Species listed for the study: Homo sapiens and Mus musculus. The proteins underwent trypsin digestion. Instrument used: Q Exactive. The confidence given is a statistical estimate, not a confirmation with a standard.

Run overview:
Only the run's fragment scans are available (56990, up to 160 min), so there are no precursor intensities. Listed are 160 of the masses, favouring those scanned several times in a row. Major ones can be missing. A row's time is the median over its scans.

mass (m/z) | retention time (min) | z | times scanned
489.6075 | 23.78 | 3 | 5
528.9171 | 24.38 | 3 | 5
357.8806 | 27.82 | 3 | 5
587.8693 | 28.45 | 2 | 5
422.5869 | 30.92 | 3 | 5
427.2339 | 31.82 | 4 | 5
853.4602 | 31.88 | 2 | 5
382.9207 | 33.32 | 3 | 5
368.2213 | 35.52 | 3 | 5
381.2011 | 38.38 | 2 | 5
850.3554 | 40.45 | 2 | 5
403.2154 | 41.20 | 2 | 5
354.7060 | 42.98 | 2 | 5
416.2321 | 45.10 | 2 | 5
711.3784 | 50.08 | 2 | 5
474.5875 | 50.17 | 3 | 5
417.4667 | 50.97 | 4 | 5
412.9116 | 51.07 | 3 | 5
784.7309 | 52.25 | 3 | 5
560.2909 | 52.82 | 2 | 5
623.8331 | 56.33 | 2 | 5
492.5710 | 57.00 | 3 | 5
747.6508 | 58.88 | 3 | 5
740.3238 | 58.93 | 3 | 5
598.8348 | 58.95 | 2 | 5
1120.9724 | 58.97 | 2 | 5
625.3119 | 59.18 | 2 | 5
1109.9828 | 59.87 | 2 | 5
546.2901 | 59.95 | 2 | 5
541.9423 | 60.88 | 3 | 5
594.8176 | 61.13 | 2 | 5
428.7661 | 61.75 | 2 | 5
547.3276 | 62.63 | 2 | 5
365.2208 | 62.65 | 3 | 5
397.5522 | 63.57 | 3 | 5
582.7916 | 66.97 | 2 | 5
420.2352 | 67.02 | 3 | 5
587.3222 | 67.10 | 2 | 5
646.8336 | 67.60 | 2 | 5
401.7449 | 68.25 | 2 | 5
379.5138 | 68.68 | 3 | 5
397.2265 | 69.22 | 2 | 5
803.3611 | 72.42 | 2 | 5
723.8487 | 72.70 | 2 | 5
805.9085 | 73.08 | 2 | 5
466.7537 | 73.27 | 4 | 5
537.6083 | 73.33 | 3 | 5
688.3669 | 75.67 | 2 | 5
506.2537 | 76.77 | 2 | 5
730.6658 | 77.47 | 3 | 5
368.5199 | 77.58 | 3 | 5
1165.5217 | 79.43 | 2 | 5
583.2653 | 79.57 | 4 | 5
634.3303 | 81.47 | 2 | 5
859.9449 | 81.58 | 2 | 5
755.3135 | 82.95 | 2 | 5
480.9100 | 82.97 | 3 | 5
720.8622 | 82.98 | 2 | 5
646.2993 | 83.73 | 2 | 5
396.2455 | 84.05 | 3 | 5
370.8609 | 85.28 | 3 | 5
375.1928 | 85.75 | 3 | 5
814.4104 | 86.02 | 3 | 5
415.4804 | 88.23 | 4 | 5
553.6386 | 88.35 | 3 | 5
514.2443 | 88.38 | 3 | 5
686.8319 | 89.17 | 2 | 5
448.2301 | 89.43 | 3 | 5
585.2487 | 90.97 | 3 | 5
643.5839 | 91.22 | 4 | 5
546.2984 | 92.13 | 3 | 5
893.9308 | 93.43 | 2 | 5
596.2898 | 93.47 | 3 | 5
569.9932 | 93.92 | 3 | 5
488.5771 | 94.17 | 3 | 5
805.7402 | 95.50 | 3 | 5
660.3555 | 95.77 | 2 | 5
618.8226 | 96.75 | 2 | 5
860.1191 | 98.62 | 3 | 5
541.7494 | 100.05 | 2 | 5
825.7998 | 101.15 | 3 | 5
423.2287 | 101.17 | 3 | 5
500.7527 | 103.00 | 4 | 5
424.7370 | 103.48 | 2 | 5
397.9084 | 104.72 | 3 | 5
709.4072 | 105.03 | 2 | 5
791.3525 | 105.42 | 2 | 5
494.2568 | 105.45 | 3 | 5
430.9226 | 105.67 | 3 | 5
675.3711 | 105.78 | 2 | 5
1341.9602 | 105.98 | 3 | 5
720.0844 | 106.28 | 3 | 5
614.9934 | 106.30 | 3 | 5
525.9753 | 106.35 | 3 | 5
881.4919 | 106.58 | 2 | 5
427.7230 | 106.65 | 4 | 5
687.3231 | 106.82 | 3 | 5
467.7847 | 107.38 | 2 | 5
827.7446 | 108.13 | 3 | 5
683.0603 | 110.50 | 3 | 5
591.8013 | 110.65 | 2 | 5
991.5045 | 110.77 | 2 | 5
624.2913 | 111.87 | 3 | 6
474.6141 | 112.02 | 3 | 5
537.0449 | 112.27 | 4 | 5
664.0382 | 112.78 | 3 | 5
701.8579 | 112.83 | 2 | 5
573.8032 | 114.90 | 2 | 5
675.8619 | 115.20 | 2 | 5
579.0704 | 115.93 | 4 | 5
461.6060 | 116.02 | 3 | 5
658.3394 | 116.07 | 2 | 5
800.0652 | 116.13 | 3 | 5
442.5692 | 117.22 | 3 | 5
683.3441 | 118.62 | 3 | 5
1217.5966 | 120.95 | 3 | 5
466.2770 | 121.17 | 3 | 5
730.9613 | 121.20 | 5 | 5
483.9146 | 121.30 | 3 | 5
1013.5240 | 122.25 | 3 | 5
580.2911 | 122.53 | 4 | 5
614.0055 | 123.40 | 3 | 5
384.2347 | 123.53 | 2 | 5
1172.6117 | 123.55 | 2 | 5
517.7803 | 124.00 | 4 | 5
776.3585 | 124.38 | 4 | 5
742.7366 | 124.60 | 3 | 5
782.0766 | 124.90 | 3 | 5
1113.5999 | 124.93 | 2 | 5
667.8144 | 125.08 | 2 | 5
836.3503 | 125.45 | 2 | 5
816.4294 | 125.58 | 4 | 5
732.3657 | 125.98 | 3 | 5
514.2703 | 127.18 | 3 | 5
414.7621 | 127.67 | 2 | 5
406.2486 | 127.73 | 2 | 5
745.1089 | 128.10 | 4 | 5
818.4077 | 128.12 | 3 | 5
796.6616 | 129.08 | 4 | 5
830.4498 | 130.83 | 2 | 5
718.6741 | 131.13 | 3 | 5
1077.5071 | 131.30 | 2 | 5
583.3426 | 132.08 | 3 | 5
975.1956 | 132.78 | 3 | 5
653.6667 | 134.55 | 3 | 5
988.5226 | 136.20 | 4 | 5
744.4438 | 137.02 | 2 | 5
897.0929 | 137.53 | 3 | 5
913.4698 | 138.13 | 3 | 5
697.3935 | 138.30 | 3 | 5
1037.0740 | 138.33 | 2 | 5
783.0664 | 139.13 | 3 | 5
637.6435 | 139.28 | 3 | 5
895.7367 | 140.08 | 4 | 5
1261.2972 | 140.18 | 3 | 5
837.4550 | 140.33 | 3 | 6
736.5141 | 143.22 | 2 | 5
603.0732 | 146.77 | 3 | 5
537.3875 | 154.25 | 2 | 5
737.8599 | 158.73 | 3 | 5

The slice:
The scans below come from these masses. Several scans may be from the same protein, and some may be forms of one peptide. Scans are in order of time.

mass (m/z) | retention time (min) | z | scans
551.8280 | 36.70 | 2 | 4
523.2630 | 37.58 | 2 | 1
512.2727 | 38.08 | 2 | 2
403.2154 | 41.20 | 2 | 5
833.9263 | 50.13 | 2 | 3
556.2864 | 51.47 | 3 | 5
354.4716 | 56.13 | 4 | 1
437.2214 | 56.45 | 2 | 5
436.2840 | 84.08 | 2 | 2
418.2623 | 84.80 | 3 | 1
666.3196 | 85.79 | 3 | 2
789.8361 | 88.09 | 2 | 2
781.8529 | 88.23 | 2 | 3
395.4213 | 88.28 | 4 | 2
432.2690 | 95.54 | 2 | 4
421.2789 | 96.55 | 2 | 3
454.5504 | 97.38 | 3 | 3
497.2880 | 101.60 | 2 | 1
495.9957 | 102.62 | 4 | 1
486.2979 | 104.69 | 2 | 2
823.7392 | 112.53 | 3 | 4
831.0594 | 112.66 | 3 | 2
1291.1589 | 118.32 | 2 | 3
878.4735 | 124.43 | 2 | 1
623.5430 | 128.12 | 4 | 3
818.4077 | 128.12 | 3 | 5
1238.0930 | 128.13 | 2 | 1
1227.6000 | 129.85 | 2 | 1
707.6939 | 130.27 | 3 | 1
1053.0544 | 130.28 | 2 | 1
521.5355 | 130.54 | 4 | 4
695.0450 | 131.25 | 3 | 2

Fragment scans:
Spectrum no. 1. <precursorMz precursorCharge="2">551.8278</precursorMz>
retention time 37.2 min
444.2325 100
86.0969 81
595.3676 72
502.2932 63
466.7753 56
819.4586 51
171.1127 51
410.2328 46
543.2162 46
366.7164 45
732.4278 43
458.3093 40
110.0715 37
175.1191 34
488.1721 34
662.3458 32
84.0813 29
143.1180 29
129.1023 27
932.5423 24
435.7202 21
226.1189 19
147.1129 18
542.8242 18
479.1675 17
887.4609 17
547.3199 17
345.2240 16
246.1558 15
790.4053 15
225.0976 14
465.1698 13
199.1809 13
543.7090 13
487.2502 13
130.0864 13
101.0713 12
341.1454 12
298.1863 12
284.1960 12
Peptide candidates:
1. VALSHHLVAR, probability 0.99
Interpreted peaks:
immonium L/I 86.10
y5 595.37
y9++ 502.29
y8++ 466.78
y7 819.46
b2 171.11
y7++ 410.23
y6++ 366.72
y6 732.43
y4 458.31
immonium H 110.07
y1 175.12
a2 143.12
y8 932.54
p-H2O++ 542.82
y3 345.22
y2 246.16
int(SH) 225.10
y5++ 298.19
b3 284.20

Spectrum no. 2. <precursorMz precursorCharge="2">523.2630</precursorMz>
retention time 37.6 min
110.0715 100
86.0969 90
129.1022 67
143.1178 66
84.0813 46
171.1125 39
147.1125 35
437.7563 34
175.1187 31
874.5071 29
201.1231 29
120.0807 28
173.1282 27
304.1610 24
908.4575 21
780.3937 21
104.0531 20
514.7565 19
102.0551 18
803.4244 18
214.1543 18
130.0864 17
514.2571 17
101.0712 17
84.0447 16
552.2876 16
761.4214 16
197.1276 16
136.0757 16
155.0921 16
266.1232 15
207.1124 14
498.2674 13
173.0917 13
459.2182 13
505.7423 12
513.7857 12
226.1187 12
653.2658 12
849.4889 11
Peptide candidates:
1. HQLDHVFK with a sodium ion in place of a proton (+21.982 Da) (unlocalised), probability 0.60
2. another sequence or form, probability 0.40
Interpreted peaks:
immonium H 110.07
immonium L/I 86.10
y1-H2O 129.10
immonium K-NH3 84.08
y1 147.11
immonium F 120.08
y7 908.46
y6 780.39
p-NH3++ 514.76
y1-NH3 130.09
p-H2O++ 514.26
immonium Q 101.07
immonium Q-NH3 84.04
b2 266.12
b5 653.27

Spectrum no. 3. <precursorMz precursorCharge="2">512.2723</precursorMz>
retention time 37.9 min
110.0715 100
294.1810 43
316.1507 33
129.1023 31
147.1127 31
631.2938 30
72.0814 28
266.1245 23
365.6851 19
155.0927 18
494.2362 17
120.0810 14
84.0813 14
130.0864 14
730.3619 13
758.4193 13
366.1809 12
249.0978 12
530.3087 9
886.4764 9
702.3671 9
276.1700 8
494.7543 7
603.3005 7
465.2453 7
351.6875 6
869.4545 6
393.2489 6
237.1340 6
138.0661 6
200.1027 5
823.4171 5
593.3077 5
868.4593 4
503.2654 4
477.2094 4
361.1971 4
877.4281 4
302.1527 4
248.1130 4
Peptide candidates:
1. HQLDHVFK, probability 0.99
Interpreted peaks:
immonium H 110.07
y2 294.18
b5++ 316.15
y1-H2O 129.10
y1 147.11
b5 631.29
immonium V 72.08
b2 266.12
b6++ 365.69
b4 494.24
immonium F 120.08
immonium K-NH3 84.08
y1-NH3 130.09
b6 730.36
y6 758.42
b2-NH3 249.10
y4 530.31
y7 886.48
a6 702.37
y2-H2O 276.17
a5 603.30
int(LDHV) 465.25
y7-NH3 869.45
y3 393.25
int(HV) 237.13
y7-H2O 868.46
p-H2O++ 503.27
b4-NH3 477.21
b3-H2O 361.20
b7 877.43
b2-H2O 248.11

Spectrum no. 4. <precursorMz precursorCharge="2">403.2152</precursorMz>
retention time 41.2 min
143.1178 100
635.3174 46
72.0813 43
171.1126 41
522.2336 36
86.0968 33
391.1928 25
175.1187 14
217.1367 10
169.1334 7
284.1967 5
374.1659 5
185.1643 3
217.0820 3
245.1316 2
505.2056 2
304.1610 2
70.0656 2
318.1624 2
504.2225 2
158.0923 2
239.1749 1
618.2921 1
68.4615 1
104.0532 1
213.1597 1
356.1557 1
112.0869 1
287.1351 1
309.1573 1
Peptide candidates:
1. AVLMSER, probability 0.99
Interpreted peaks:
a2 143.12
y5 635.32
immonium V 72.08
b2 171.11
y4 522.23
immonium L/I 86.10
y3 391.19
y1 175.12
int(LM-CO) 217.14
b3 284.20
y3-NH3 374.17
int(VL-CO) 185.16
int(SE) 217.08
int(LM) 245.13
y4-NH3 505.21
y2 304.16
y5++ 318.16
y4-H2O 504.22
y1-NH3 158.09
y5-NH3 618.29
immonium M 104.05
int(VL) 213.16
immonium R-NH3 112.09
y2-NH3 287.14
y5-H2O++ 309.16

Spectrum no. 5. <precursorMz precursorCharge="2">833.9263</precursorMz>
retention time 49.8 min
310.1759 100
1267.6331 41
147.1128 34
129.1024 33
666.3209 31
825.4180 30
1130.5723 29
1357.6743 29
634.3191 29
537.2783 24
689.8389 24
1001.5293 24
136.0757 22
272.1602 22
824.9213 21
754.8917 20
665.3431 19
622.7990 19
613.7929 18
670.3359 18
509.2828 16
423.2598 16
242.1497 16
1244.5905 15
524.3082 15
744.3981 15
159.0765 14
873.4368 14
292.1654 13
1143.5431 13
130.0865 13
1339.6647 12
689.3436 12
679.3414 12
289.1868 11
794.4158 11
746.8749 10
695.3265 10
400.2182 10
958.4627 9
Peptide candidates:
1. SALQHEKEGYTIYK, probability 0.99
Interpreted peaks:
y2 310.18
y10 1267.63
y1 147.11
y1-H2O 129.10
b6 666.32
p-NH3++ 825.42
y9 1130.57
b12 1357.67
y10++ 634.32
b5 537.28
y11-NH3++ 689.84
y8 1001.53
immonium Y 136.08
b3 272.16
p-H2O++ 824.92
y12++ 754.89
b11++ 622.80
b11-H2O++ 613.79
a5 509.28
y3 423.26
int(LQ) 242.15
b11 1244.59
y4 524.31
y6 744.40
b2 159.08
y7 873.44
y2-H2O 292.17
b10 1143.54
y1-NH3 130.09
b12-H2O 1339.66
y11-H2O++ 689.34
b12++ 679.34
b7 794.42
b4 400.22

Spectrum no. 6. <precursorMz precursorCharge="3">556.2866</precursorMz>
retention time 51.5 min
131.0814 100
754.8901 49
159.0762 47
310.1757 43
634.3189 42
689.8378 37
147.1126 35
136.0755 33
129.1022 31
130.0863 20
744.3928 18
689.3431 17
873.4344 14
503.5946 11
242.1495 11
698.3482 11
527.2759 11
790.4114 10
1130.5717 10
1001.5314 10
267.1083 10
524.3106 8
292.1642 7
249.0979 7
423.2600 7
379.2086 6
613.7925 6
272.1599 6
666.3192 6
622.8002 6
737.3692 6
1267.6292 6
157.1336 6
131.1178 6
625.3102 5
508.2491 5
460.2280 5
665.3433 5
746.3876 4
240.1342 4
Same neutral mass as scan 5, at another charge, but 2 min later. Recurring here: scan 5's y4, y6, y7, y8, y9, y10, y10++ and y12++.
Peptide candidates:
1. SALQHEKEGYTIYK, probability 0.99
Interpreted peaks:
a2 131.08
y12++ 754.89
b2 159.08
y2 310.18
y10++ 634.32
y11-NH3++ 689.84
y1 147.11
immonium Y 136.08
y1-H2O 129.10
y1-NH3 130.09
y6 744.39
y11-H2O++ 689.34
y7 873.43
y12+++ 503.59
int(LQ) 242.15
y11++ 698.35
y13+++ 527.28
y13++ 790.41
y9 1130.57
y8 1001.53
int(HE) 267.11
y4 524.31
y2-H2O 292.16
int(HE-H2O) 249.10
y3 423.26
int(LQH) 379.21
b11-H2O++ 613.79
b3 272.16
b6 666.32
b11++ 622.80
y10 1267.63
y10-H2O++ 625.31
int(LQHE) 508.25

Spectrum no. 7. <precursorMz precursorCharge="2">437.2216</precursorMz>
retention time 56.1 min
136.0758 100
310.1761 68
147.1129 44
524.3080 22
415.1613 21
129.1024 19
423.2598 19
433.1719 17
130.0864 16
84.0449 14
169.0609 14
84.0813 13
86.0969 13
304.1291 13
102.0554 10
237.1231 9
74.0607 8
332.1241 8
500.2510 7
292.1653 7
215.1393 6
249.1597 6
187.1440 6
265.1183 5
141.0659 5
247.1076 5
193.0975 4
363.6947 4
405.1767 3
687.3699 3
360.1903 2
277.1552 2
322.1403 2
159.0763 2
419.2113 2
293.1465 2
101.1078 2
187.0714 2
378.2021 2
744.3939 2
Against scan 6, the neutral mass is about 793.41 Da lighter. The peaks in common include scan 6's y1, y2, y3, y4 and y6.
Peptide candidates:
1. EGYTIYK, probability 0.99
Interpreted peaks:
immonium Y 136.08
y2 310.18
y1 147.11
y4 524.31
y1-H2O 129.10
y3 423.26
b4-H2O 433.17
y1-NH3 130.09
immonium E-H2O 84.04
b2-H2O 169.06
immonium K-NH3 84.08
immonium L/I 86.10
a1 102.06
int(YT-CO) 237.12
immonium T 74.06
b3-H2O 332.12
y2-H2O 292.17
int(TI) 215.14
int(IY-CO) 249.16
int(TI-CO) 187.14
int(YT) 265.12
int(YT-H2O) 247.11
y6-H2O++ 363.69
y5 687.37
int(YTI-H2O) 360.19
int(IY) 277.16
a3 322.14
a2 159.08
y2-NH3 293.15
immonium K 101.11
b2 187.07
int(YTI) 378.20
y6 744.39

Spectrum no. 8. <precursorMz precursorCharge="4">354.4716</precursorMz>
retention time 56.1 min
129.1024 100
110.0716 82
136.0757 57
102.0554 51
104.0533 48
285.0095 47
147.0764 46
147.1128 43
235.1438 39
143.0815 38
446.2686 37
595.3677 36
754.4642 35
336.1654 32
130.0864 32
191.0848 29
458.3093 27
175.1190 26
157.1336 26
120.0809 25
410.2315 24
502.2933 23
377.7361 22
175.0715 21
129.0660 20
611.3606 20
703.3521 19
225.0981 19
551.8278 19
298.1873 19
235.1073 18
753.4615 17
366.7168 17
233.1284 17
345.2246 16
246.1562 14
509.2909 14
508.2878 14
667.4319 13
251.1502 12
Against scan 1, the neutral mass is about 312.22 Da heavier. Recurring here: scan 1's y2, y3, y4, y5, y5++, y6++, y7++ and y9++.
Peptide candidates:
1. ALKVALSHHLVAR, probability 0.99
Interpreted peaks:
immonium H 110.07
y5 595.37
y4 458.31
y1 175.12
a2 157.13
y7++ 410.23
y9++ 502.29
y10++ 551.83
y5++ 298.19
y6++ 366.72
y3 345.22
y2 246.16

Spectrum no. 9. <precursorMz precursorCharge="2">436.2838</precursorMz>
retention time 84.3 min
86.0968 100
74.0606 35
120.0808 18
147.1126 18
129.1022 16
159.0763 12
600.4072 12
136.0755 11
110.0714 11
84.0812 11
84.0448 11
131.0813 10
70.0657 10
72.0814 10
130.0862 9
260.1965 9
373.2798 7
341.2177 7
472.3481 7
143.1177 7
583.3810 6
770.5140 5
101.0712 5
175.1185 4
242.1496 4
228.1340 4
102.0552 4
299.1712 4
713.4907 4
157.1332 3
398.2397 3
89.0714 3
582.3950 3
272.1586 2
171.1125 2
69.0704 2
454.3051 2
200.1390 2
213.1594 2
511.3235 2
Peptide candidates:
1. TGIQVLLK, probability 0.99
Interpreted peaks:
immonium L/I 86.10
a1 74.06
y1 147.11
y1-H2O 129.10
b2 159.08
y5 600.41
immonium K-NH3 84.08
immonium Q-NH3 84.04
a2 131.08
immonium V 72.08
y1-NH3 130.09
y2 260.20
y3 373.28
int(IQV) 341.22
y4 472.35
int(GI-CO) 143.12
y5-NH3 583.38
y7 770.51
immonium Q 101.07
int(IQ) 242.15
int(QV) 228.13
int(GIQ) 299.17
y6 713.49
int(GIQV) 398.24
b3 272.16
int(GI) 171.11
int(IQVL) 454.31
int(QV-CO) 200.14
int(VL) 213.16

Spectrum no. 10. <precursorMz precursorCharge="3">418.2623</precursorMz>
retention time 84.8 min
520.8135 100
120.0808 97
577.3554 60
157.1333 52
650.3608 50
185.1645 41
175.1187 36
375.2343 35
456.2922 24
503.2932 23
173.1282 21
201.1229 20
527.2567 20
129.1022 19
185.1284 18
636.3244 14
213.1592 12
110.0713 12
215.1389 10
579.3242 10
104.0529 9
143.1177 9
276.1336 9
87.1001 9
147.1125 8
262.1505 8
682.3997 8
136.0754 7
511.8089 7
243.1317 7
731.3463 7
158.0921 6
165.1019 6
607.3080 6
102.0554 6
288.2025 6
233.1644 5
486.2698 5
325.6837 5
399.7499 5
Peptide candidates:
1. VLELVLRSPAR, probability 0.99
Interpreted peaks:
y9++ 520.81
y10++ 577.36
a2 185.16
y1 175.12
y8++ 456.29
b2 213.16
y6-NH3 682.40
y9-H2O++ 511.81
y1-NH3 158.09
immonium E 102.06
y7++ 399.75

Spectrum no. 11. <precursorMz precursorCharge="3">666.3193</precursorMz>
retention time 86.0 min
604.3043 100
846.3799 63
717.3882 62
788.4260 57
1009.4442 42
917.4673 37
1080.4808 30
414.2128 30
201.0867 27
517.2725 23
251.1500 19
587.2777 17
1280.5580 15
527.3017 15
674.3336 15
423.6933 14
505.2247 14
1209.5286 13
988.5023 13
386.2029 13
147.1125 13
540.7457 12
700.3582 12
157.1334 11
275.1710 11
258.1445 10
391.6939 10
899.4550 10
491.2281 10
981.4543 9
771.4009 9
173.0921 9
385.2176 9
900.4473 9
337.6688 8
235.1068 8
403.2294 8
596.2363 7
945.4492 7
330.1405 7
Peptide candidates:
1. LHYIM[Oxidation]GDYAEALSNQQK, probability 0.99
Interpreted peaks:
y5 604.30
b7 846.38
y6 717.39
y7 788.43
b8 1009.44
y8 917.47
b9 1080.48
b3 414.21
int(AE) 201.09
y4 517.27
b2 251.15
y5-NH3 587.28
b11 1280.56
b4 527.30
b5 674.33
b7++ 423.69
b8++ 505.22
b10 1209.53
y9 988.50
y3-NH3 386.20
y1 147.11
b9++ 540.75
y6-NH3 700.36
y2 275.17
y2-NH3 258.14
y8-H2O 899.46
a8 981.45
y7-NH3 771.40
int(AE-CO) 173.09
y3-H2O 385.22
y8-NH3 900.45
b5++ 337.67
int(YA) 235.11
y3 403.23
b8-CH4SO 945.45
int(SNQ) 330.14

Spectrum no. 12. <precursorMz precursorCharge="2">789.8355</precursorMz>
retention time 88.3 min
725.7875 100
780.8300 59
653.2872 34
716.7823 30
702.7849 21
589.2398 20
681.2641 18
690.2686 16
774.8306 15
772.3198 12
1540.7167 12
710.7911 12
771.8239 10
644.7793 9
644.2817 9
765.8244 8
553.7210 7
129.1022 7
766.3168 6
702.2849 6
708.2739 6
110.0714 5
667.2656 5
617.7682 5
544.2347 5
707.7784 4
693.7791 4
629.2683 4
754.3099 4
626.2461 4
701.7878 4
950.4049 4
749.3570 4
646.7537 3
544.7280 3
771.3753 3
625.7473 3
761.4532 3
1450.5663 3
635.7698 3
Peptide candidates: no confident match

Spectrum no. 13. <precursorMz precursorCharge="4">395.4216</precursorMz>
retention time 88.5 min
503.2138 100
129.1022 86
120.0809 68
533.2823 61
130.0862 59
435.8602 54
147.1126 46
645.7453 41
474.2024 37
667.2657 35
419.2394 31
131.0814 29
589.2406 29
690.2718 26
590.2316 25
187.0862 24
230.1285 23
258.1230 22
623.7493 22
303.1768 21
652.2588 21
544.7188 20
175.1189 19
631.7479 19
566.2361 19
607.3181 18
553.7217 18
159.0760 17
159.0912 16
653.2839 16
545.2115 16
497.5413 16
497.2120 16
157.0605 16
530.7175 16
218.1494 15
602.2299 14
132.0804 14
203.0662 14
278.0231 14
Peptide candidates: no confident match

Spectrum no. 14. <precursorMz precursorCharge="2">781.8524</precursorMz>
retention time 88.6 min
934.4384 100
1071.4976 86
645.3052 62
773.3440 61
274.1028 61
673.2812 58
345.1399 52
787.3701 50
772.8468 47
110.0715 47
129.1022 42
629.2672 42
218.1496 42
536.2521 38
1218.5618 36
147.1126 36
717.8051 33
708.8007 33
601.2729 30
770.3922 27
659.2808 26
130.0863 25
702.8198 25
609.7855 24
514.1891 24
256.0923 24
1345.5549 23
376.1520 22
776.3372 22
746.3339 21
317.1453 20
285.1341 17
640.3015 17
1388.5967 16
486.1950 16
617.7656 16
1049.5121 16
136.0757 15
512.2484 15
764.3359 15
Peptide candidates: unassigned

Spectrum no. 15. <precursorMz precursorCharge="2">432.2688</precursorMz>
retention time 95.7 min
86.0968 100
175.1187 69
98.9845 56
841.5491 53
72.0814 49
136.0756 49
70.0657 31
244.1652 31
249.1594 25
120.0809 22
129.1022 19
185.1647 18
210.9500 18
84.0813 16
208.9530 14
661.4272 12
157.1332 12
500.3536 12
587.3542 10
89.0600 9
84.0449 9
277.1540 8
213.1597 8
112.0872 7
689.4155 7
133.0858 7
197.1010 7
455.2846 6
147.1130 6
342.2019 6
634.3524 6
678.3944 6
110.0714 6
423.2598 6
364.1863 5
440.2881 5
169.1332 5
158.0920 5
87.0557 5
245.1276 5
Peptide candidates:
1. VLELVLR with a sodium ion in place of a proton (+21.982 Da) (unlocalised), probability 0.85
2. another sequence or form, probability 0.15
Interpreted peaks:
immonium L/I 86.10
y1 175.12
immonium V 72.08
a2 185.16
a6 661.43
y4 500.35
b2 213.16
immonium R-NH3 112.09
b6 689.42
y5-NH3 634.35
p-H2O++ 423.26
b3 364.19
y1-NH3 158.09

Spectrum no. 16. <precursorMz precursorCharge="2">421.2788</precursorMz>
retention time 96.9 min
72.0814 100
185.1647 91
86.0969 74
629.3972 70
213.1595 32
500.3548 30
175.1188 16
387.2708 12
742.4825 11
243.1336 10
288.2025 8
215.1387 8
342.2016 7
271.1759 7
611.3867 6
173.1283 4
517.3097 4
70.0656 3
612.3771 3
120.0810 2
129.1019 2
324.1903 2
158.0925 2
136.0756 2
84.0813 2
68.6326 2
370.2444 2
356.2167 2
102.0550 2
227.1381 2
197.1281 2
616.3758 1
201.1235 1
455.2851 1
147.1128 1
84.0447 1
Compared with scan 15, the neutral mass is about 21.98 Da lighter. Recurring here: that scan's b2, y1 and y4. Moved by the same mass: scan 15's b3 to 342.20.
Peptide candidates:
1. VLELVLR, probability 0.98
Interpreted peaks:
immonium V 72.08
a2 185.16
immonium L/I 86.10
y5 629.40
b2 213.16
y4 500.35
y1 175.12
y3 387.27
y6 742.48
int(LE) 243.13
y2 288.20
int(LE-CO) 215.14
b3 342.20
y2-NH3 271.18
y5-H2O 611.39
b3-H2O 324.19
y1-NH3 158.09
y3-NH3 370.24
int(LEL) 356.22
immonium E 102.06
b4 455.29
immonium E-H2O 84.04

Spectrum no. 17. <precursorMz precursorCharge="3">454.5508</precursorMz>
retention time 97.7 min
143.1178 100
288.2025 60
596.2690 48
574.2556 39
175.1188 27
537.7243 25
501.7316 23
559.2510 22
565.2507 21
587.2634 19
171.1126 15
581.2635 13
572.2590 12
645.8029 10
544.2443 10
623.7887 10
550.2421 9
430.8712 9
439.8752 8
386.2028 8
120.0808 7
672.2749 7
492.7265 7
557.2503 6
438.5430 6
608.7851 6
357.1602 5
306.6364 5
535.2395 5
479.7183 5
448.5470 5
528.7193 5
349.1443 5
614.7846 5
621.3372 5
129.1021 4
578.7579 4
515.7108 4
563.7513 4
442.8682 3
Peptide candidates:
1. AVGSISSTAFDIR with a calcium ion in place of two protons (+37.947 Da); the site is not settled, probability 0.35
2. another sequence or form, probability 0.65
Interpreted peaks:
a2 143.12
y2 288.20
y11++ 596.27
y1 175.12
y11-H2O++ 587.26
b2 171.11
y12++ 645.80
y12+++ 430.87
immonium F 120.08
p-H2O+++ 448.55

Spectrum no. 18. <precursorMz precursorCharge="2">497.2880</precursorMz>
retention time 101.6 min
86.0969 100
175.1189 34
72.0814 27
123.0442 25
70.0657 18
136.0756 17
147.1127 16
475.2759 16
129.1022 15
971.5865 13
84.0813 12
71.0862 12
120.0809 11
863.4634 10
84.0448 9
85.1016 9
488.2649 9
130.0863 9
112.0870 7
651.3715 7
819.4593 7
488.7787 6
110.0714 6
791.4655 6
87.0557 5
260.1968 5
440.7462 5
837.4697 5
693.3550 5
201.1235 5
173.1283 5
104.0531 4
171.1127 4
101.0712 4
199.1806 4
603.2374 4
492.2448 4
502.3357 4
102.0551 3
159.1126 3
Peptide candidates:
1. IGIGELITR with a sodium ion in place of a proton (+21.982 Da); the site is not settled, probability 0.90
Interpreted peaks:
immonium L/I 86.10
y1 175.12
y8-NH3 863.46
immonium R-NH3 112.09
b8 819.46
p-NH3++ 488.78
a8 791.47
y8++ 440.75
y6-NH3 693.36
b2 171.11
b5 492.24
y4 502.34

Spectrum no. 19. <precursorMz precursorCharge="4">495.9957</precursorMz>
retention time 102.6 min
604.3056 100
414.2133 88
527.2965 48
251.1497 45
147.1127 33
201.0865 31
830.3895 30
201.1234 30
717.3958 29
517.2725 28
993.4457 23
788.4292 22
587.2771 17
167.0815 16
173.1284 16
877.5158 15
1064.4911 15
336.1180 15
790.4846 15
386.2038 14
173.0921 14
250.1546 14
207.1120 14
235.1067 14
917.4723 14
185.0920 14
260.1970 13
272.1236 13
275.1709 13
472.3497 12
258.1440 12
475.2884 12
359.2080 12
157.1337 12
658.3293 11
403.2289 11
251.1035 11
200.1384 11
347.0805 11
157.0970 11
Relative to scan 11, the neutral mass is about 15.98 Da lighter. Shared peaks include that scan's y1, y2, y3, y4, y5, y6, y7 and y8. Moved by the same mass: that scan's b7 to 830.39, b8 to 993.45, b9 to 1064.49.
Peptide candidates:
1. LHYIMGDYAEALSNQQK, probability 0.90
Interpreted peaks:
y5 604.31
b3 414.21
b4 527.30
b2 251.15
y1 147.11
int(AE) 201.09
b7 830.39
int(LS) 201.12
y6 717.40
y4 517.27
b8 993.45
y7 788.43
y5-NH3 587.28
int(LS-CO) 173.13
b9 1064.49
int(GDY) 336.12
y3-NH3 386.20
int(AE-CO) 173.09
int(YA-CO) 207.11
int(YA) 235.11
y8 917.47
int(AEA) 272.12
y2 275.17
y2-NH3 258.14
b5 658.33
y3 403.23

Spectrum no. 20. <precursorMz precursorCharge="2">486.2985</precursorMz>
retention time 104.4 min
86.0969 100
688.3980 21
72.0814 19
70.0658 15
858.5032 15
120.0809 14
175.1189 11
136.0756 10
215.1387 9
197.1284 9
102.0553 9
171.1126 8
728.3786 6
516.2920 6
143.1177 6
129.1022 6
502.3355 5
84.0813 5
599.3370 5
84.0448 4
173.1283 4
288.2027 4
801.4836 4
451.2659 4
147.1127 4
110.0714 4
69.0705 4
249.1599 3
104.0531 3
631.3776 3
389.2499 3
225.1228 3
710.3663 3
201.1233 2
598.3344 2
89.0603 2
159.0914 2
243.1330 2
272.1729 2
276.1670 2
Against scan 18, this peptide measures about 21.98 Da lighter. Recurring here: that scan's b2, y1 and y4.
Peptide candidates:
1. IGIGELITR, probability 0.99
Interpreted peaks:
immonium L/I 86.10
y6 688.40
y8 858.50
y1 175.12
int(IT) 215.14
int(IT-H2O) 197.13
immonium E 102.06
b2 171.11
a2 143.12
y4 502.34
immonium E-H2O 84.04
y7 801.48
y5 631.38
y3 389.25
int(EL-H2O) 225.12
int(EL) 243.13
y2 276.17

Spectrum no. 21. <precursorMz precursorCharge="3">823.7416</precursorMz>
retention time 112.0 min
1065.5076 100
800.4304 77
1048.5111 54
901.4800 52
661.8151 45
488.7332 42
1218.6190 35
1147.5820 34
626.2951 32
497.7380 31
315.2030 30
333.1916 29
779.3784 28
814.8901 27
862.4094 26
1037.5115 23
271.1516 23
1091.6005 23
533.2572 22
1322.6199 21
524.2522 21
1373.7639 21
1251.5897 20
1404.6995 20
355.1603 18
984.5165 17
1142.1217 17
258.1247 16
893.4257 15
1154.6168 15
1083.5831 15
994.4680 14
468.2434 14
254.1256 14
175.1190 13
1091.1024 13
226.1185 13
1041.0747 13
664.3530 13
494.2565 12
Peptide candidates:
1. NRPPGAADNTAWAVM[Oxidation]TPQELWK, probability 0.99
Interpreted peaks:
b11 1065.51
y6 800.43
y8 1048.51
y7 901.48
b13++ 661.82
b10-H2O++ 488.73
y10 1218.62
y9 1147.58
b12++ 626.30
b10++ 497.74
y2 333.19
b8 779.38
a11 1037.51
b2 271.15
b11++ 533.26
b13 1322.62
b11-H2O++ 524.25
b12 1251.59
y11 1404.70
int(PQE) 355.16
y8-CH4SO 984.52
int(AW) 258.12
b9 893.43
y10-CH4SO 1154.62
y9-CH4SO 1083.58
b10 994.47
int(PQEL) 468.24
b2-NH3 254.13
int(PQ) 226.12
b7 664.35

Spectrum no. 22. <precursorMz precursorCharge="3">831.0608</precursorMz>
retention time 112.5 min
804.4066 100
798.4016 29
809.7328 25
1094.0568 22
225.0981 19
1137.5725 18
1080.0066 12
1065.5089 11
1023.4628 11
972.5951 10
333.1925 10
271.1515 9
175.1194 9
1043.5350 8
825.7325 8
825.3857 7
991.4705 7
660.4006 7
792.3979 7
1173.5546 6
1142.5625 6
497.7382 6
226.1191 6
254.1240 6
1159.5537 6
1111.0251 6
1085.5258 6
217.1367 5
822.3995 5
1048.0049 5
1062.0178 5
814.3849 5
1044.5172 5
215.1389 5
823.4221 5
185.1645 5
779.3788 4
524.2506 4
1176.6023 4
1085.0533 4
Peptide candidates:
1. NRPPGAADNTAWAVM[Oxidation]TPQELWK with a sodium ion in place of a proton (+21.982 Da) (unlocalised), probability 0.40
2. another sequence or form, probability 0.60
Interpreted peaks:
y6-H2O 804.41
p-CH4SO+++ 809.73
b20++ 1080.01
b11 1065.51
b19++ 1023.46
y2 333.19
b2 271.15
p-NH3+++ 825.39
b10++ 497.74
int(PQ) 226.12
b2-NH3 254.12
y20++ 1111.03
b8 779.38
b11-H2O++ 524.25
y10-CH4SO 1176.60

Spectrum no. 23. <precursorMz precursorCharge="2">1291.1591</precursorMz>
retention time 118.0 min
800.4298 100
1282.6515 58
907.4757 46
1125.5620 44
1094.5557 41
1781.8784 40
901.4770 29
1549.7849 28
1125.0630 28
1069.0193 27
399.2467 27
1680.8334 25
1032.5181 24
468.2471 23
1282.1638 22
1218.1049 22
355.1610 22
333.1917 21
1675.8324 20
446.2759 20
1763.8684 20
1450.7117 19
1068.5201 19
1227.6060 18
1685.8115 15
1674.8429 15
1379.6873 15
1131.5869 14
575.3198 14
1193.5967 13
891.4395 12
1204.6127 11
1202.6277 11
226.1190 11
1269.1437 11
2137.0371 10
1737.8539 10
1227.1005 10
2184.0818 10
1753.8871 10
Compared with scan 21, the neutral mass is about 112.10 Da heavier. The peaks in common include that scan's y2, y6 and y7.
Peptide candidates:
1. KNRPPGAADNTAWAVMTPQELWK, probability 0.99
Interpreted peaks:
y6 800.43
p-NH3++ 1282.65
b9 907.48
b21++ isotope 1125.56
b17 1781.88
y7 901.48
b15 1549.78
b21++ 1125.06
b20++ isotope 1069.02
b3 399.25
b16 1680.83
y8 1032.52
int(PQEL) 468.25
b22++ 1218.10
int(PQE) 355.16
y2 333.19
y14 isotope 1675.83
y3 446.28
b17-H2O 1763.87
b14 1450.71
b20++ 1068.52
y22++ isotope 1227.61
y14 1674.84
b13 1379.69
y9 1131.59
y4 575.32
b12 1193.60
b17++ 891.44
y10 1202.63
b2-NH3 226.12
y22++ 1227.10
a17 1753.89

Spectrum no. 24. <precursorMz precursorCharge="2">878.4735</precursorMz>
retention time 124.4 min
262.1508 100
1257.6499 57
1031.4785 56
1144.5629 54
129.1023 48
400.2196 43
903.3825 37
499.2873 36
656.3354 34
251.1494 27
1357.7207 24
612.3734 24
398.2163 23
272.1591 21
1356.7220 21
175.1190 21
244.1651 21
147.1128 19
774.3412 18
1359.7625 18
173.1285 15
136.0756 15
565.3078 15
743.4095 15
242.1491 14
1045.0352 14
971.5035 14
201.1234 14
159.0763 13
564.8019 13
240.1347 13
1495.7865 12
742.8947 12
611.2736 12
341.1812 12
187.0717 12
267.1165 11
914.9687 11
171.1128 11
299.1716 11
Against scan 9, the neutral mass is about 884.38 Da heavier. Recurring here: scan 9's b2 and b3. Moved by the same mass: that scan's y1 to 1031.48 (y8 here), y2 to 1144.56 (y9 here), y3 to 1257.65 (y10 here), y4 to 1356.72 (y11 here).
Peptide candidates:
1. TGIQVLLKEYSFDSR, probability 0.90
Interpreted peaks:
y2 262.15
y10 1257.65
y8 1031.48
y9 1144.56
b4 400.22
y7 903.38
b5 499.29
y11 isotope 1357.72
b6 612.37
b3 272.16
y11 1356.72
y1 175.12
a3 244.17
y6 774.34
immonium Y 136.08
int(IQ) 242.15
b2 159.08
y12++ 742.89
y5 611.27
int(GI) 171.11
int(GIQ) 299.17

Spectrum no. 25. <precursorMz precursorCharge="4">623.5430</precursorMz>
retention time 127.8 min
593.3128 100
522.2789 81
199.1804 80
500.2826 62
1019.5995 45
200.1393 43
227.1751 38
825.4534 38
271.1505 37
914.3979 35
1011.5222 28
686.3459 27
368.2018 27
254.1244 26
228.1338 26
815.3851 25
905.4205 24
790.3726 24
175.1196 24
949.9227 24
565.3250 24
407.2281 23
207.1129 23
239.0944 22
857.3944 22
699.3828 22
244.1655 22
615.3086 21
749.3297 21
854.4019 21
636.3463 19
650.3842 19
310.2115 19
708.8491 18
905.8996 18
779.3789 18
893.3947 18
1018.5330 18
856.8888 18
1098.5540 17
Peptide candidates:
1. NRPPGAADNTAWAVMTPQELWK, carrying a calcium ion in place of two protons (+37.947 Da) at an undetermined site, probability 0.40
2. another sequence or form, probability 0.60
Interpreted peaks:
b6 593.31
b5 522.28
b2 271.15
y15++ 914.40
b3 368.20
b2-NH3 254.12
y16++ 949.92
y14++ isotope 857.39
y15-NH3++ 905.90
b8 779.38
y14++ 856.89

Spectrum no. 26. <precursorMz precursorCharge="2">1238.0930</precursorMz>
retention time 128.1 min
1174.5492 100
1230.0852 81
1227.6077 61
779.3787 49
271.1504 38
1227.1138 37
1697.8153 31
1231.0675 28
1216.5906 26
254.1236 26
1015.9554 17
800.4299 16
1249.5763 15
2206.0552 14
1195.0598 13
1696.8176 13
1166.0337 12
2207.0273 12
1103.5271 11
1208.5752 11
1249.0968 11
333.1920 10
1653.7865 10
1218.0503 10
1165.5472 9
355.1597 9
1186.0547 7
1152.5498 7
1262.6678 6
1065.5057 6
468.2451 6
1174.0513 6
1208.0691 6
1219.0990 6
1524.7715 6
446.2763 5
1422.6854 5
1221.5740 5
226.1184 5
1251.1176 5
Peptide candidates:
1. NRPPGAADNTAWAVMTPQELWK plus a sodium ion in place of a proton (+21.982 Da), site not determined, probability 0.40
2. another sequence or form, probability 0.60
Interpreted peaks:
b8 779.38
b2 271.15
b2-NH3 254.12
y14 1696.82
y2 333.19
b16 1653.79
b11 1065.51
y3 446.28
int(PGA) 226.12

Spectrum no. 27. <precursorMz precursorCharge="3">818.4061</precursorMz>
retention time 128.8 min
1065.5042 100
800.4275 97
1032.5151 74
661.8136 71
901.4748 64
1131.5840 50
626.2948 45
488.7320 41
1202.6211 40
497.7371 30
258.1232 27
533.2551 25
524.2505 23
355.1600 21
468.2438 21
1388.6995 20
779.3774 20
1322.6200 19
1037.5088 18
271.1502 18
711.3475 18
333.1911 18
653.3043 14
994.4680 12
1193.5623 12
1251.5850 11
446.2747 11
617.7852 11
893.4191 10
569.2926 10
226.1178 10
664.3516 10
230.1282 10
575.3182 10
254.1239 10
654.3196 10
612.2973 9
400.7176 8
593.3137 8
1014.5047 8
Against scan 21, the neutral mass is about 16.01 Da lighter. The peaks in common include scan 21's b11++, b12, b12++, b13, b13++, y2, y6 and y7. Moved by the same mass: that scan's y8 to 1032.52, y9 to 1131.58, y10 to 1202.62, y11 to 1388.70.
Peptide candidates:
1. NRPPGAADNTAWAVMTPQELWK, probability 0.99
Interpreted peaks:
b11 1065.50
y6 800.43
y8 1032.52
b13++ 661.81
y7 901.47
y9 1131.58
b12++ 626.29
b10-H2O++ 488.73
y10 1202.62
b10++ 497.74
int(AW) 258.12
b11++ 533.26
b11-H2O++ 524.25
int(PQE) 355.16
int(PQEL) 468.24
y11 1388.70
b8 779.38
b13 1322.62
a11 1037.51
b2 271.15
b14++ 711.35
y2 333.19
b13-NH3++ 653.30
b10 994.47
b12 1251.59
y3 446.27
b12-NH3++ 617.79
b9 893.42
int(PQ) 226.12
b7 664.35
int(AW-CO) 230.13
y4 575.32
b2-NH3 254.12
int(PQELW) 654.32
y6++ 400.72
b6 593.31
y8-H2O 1014.50

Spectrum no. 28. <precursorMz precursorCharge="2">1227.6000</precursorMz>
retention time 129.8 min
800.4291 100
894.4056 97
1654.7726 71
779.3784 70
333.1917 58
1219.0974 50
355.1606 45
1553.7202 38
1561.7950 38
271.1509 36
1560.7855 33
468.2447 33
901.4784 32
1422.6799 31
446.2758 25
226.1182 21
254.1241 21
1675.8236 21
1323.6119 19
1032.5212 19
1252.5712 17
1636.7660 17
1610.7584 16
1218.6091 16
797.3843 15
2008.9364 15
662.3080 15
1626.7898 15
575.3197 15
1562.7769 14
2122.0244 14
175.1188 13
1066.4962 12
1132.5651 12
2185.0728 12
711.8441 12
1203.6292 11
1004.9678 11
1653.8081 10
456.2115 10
Against scan 27, the neutral mass is about 0.99 Da heavier. Shared peaks include that scan's b2, b8, y2, y3, y4, y6, y7 and y8. Moved by the same mass, divided by the ion's charge: that scan's b9 to 894.41, b11 to 1066.50, b12 to 1252.57, b13 to 1323.61, b13++ to 662.31.
Peptide candidates:
1. NRPPGAADN[Deamidated]TAWAVMTPQELWK, probability 0.99
Interpreted peaks:
y6 800.43
b9 894.41
b16 1654.77
b8 779.38
y2 333.19
p-NH3++ 1219.10
int(PQE) 355.16
b15 1553.72
y13 isotope 1561.80
b2 271.15
y13 1560.79
int(PQEL) 468.24
y7 901.48
b14 1422.68
y3 446.28
int(PQ) 226.12
b2-NH3 254.12
y14 1675.82
b13 1323.61
y8 1032.52
b12 1252.57
b16-H2O 1636.77
p-H2O++ 1218.61
b19 2008.94
b13++ 662.31
y4 575.32
b20 2122.02
b11 1066.50
b14++ 711.84
b19++ 1004.97
int(TPQE) 456.21

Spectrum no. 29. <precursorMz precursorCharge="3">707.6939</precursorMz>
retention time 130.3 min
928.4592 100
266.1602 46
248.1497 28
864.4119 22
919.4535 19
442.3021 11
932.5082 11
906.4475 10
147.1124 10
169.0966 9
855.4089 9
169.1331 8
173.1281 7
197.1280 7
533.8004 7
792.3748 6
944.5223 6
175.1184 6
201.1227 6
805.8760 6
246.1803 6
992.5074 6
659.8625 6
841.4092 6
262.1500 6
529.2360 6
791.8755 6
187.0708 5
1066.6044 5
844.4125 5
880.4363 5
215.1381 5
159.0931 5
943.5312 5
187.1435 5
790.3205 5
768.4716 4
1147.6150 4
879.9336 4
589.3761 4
Peptide candidates: unassigned

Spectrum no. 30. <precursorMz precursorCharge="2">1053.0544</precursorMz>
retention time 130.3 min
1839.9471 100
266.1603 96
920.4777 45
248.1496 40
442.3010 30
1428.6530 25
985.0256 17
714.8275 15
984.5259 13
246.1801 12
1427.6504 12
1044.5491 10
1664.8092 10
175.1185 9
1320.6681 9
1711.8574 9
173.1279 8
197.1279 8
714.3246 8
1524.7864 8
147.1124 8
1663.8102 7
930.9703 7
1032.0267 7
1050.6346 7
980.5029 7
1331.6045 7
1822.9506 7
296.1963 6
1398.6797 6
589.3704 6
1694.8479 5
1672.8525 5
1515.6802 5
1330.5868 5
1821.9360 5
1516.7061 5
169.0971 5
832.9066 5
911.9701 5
Peptide candidates:
1. HKPAFTEEDVLNIFPVVK + a sodium ion in place of a proton (+21.982 Da) (site open), probability 0.40
2. another sequence or form, probability 0.60
Interpreted peaks:
y16 1839.95
b2 266.16
y16++ 920.48
b2-H2O 248.15
y4 442.30
y17++ isotope 985.03
y17++ 984.53
y2 246.18
p-NH3++ 1044.55
b14 isotope 1664.81
int(PV) 197.13
y13 1524.79
y1 147.11
b14 1663.81
y16-H2O isotope 1822.95
int(PVV) 296.20
y5 589.37
y16-H2O 1821.94
int(PA) 169.10
y16-NH3++ 911.97

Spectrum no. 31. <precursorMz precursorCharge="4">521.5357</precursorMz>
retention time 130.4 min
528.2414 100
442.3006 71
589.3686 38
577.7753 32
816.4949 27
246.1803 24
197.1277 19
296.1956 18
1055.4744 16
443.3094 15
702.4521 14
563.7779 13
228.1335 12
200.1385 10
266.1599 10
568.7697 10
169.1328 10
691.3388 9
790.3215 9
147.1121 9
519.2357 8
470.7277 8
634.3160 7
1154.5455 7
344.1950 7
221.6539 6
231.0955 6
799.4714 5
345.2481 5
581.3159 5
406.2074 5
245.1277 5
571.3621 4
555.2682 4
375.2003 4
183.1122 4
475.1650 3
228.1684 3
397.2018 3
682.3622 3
Peptide candidates:
1. HKPAFTEEDVLNIFPVVK, probability 0.99
Interpreted peaks:
b9++ 528.24
y4 442.30
y5 589.37
b10++ 577.78
y7 816.49
y2 246.18
int(PV) 197.13
int(PVV) 296.20
b9 1055.47
y6 702.45
int(LN) 228.13
int(LN-CO) 200.14
b2 266.16
b10-H2O++ 568.77
int(PV-CO) 169.13
b12++ 691.34
y1 147.11
b9-H2O++ 519.24
b8++ 470.73
b11++ 634.32
b10 1154.55
int(FPV) 344.20
y4++ 221.65
int(TE) 231.10
y7-NH3 799.47
y3 345.25
b5 581.32
b7++ 406.21
int(FP) 245.13
int(NIF) 375.20
int(TEED) 475.17
y2-H2O 228.17
b7-H2O++ 397.20
b6 682.36

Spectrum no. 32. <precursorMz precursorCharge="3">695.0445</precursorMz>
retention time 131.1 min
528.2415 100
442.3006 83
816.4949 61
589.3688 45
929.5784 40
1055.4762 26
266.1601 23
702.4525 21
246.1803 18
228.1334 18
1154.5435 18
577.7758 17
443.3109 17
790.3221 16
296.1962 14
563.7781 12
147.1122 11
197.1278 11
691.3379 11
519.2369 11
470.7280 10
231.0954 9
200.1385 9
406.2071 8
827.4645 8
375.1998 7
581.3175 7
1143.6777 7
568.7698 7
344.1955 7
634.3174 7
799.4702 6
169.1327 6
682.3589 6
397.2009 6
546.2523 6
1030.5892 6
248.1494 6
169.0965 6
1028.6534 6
Same neutral mass as scan 31, in a different charge state. Recurring here: scan 31's b11++, b12++, y1, y2, y4, y5, y6 and y7.
Peptide candidates:
1. HKPAFTEEDVLNIFPVVK, probability 0.99
Interpreted peaks:
b9++ 528.24
y4 442.30
y7 816.49
y5 589.37
y8 929.58
b9 1055.48
b2 266.16
y6 702.45
y2 246.18
int(LN) 228.13
b10 1154.54
b10++ 577.78
int(PVV) 296.20
y1 147.11
int(PV) 197.13
b12++ 691.34
b9-H2O++ 519.24
b8++ 470.73
int(TE) 231.10
int(LN-CO) 200.14
b7++ 406.21
int(NIF) 375.20
b5 581.32
y10 1143.68
b10-H2O++ 568.77
int(FPV) 344.20
b11++ 634.32
y7-NH3 799.47
int(PV-CO) 169.13
b6 682.36
b7-H2O++ 397.20
int(PAFTE) 546.25
b2-H2O 248.15
int(PA) 169.10
y9 1028.65

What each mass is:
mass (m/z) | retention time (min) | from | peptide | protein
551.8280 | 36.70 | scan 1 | VALSHHLVAR | CLUH
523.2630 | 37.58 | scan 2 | HQLDHVFK plus a sodium ion in place of a proton (+21.982 Da), site not determined (uncertain) | CLUH, if the peptide is right
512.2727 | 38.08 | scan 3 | HQLDHVFK | CLUH
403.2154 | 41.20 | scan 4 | AVLMSER | CLUH
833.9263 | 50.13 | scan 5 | SALQHEKEGYTIYK | CLUH
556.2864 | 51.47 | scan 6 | SALQHEKEGYTIYK | CLUH
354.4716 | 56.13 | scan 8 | ALKVALSHHLVAR | CLUH
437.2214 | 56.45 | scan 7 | EGYTIYK | CLUH
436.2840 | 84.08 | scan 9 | TGIQVLLK | CLUH
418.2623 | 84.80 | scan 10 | VLELVLRSPAR | CLUH
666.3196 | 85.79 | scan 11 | LHYIM[Oxidation]GDYAEALSNQQK | CLUH
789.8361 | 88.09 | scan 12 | unlabelled | -
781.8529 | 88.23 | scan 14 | unlabelled | -
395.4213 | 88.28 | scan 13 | unlabelled | -
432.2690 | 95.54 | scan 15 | VLELVLR and a sodium ion in place of a proton (+21.982 Da), position not fixed by the fragments | CLUH (or a close relative)
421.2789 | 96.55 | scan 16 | VLELVLR | CLUH (or a close relative)
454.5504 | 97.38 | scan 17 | AVGSISSTAFDIR + a calcium ion in place of two protons (+37.947 Da) (site open) (only a guess) | CLUH, if the peptide is right
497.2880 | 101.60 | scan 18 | IGIGELITR with a sodium ion in place of a proton (+21.982 Da); the site is not settled | CLUH
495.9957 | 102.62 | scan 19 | LHYIMGDYAEALSNQQK | CLUH
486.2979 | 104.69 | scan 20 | IGIGELITR | CLUH
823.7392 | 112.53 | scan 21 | NRPPGAADNTAWAVM[Oxidation]TPQELWK | CLUH
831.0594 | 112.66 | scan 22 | NRPPGAADNTAWAVM[Oxidation]TPQELWK, carrying a sodium ion in place of a proton (+21.982 Da) at an undetermined site (only a guess) | CLUH, if the peptide is right
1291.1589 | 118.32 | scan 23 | KNRPPGAADNTAWAVMTPQELWK | CLUH
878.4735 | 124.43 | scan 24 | TGIQVLLKEYSFDSR | CLUH
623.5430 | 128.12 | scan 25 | NRPPGAADNTAWAVMTPQELWK + a calcium ion in place of two protons (+37.947 Da) (site open) (only a guess) | CLUH, if the peptide is right
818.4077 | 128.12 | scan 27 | NRPPGAADNTAWAVMTPQELWK | CLUH
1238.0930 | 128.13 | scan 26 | NRPPGAADNTAWAVMTPQELWK, carrying a sodium ion in place of a proton (+21.982 Da) at an undetermined site (only a guess) | CLUH, if the peptide is right
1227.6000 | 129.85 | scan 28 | NRPPGAADN[Deamidated]TAWAVMTPQELWK | CLUH
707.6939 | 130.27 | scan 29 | unlabelled | -
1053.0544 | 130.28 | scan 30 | HKPAFTEEDVLNIFPVVK with a sodium ion in place of a proton (+21.982 Da); the site is not settled (only a guess) | CLUH, if the peptide is right
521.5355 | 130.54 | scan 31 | HKPAFTEEDVLNIFPVVK | CLUH
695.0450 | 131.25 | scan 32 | HKPAFTEEDVLNIFPVVK | CLUH

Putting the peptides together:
- Scans 1, 3, 4, 5, 6, 7, 8, 9, 10, 11, 15, 16, 18, 19, 20, 21, 23, 24, 27, 28, 31 and 32: 15 peptides of Clustered mitochondria protein homolog (CLUH, O75153). These scans cover residues 792-819, 874-896, 937-969, 1029-1052, 1142-1154 and 1164-1177 of its 1309 residues. 1 of the peptides could also come from a close relative. Scans 2, 17, 22, 25, 26 and 30 may belong here too.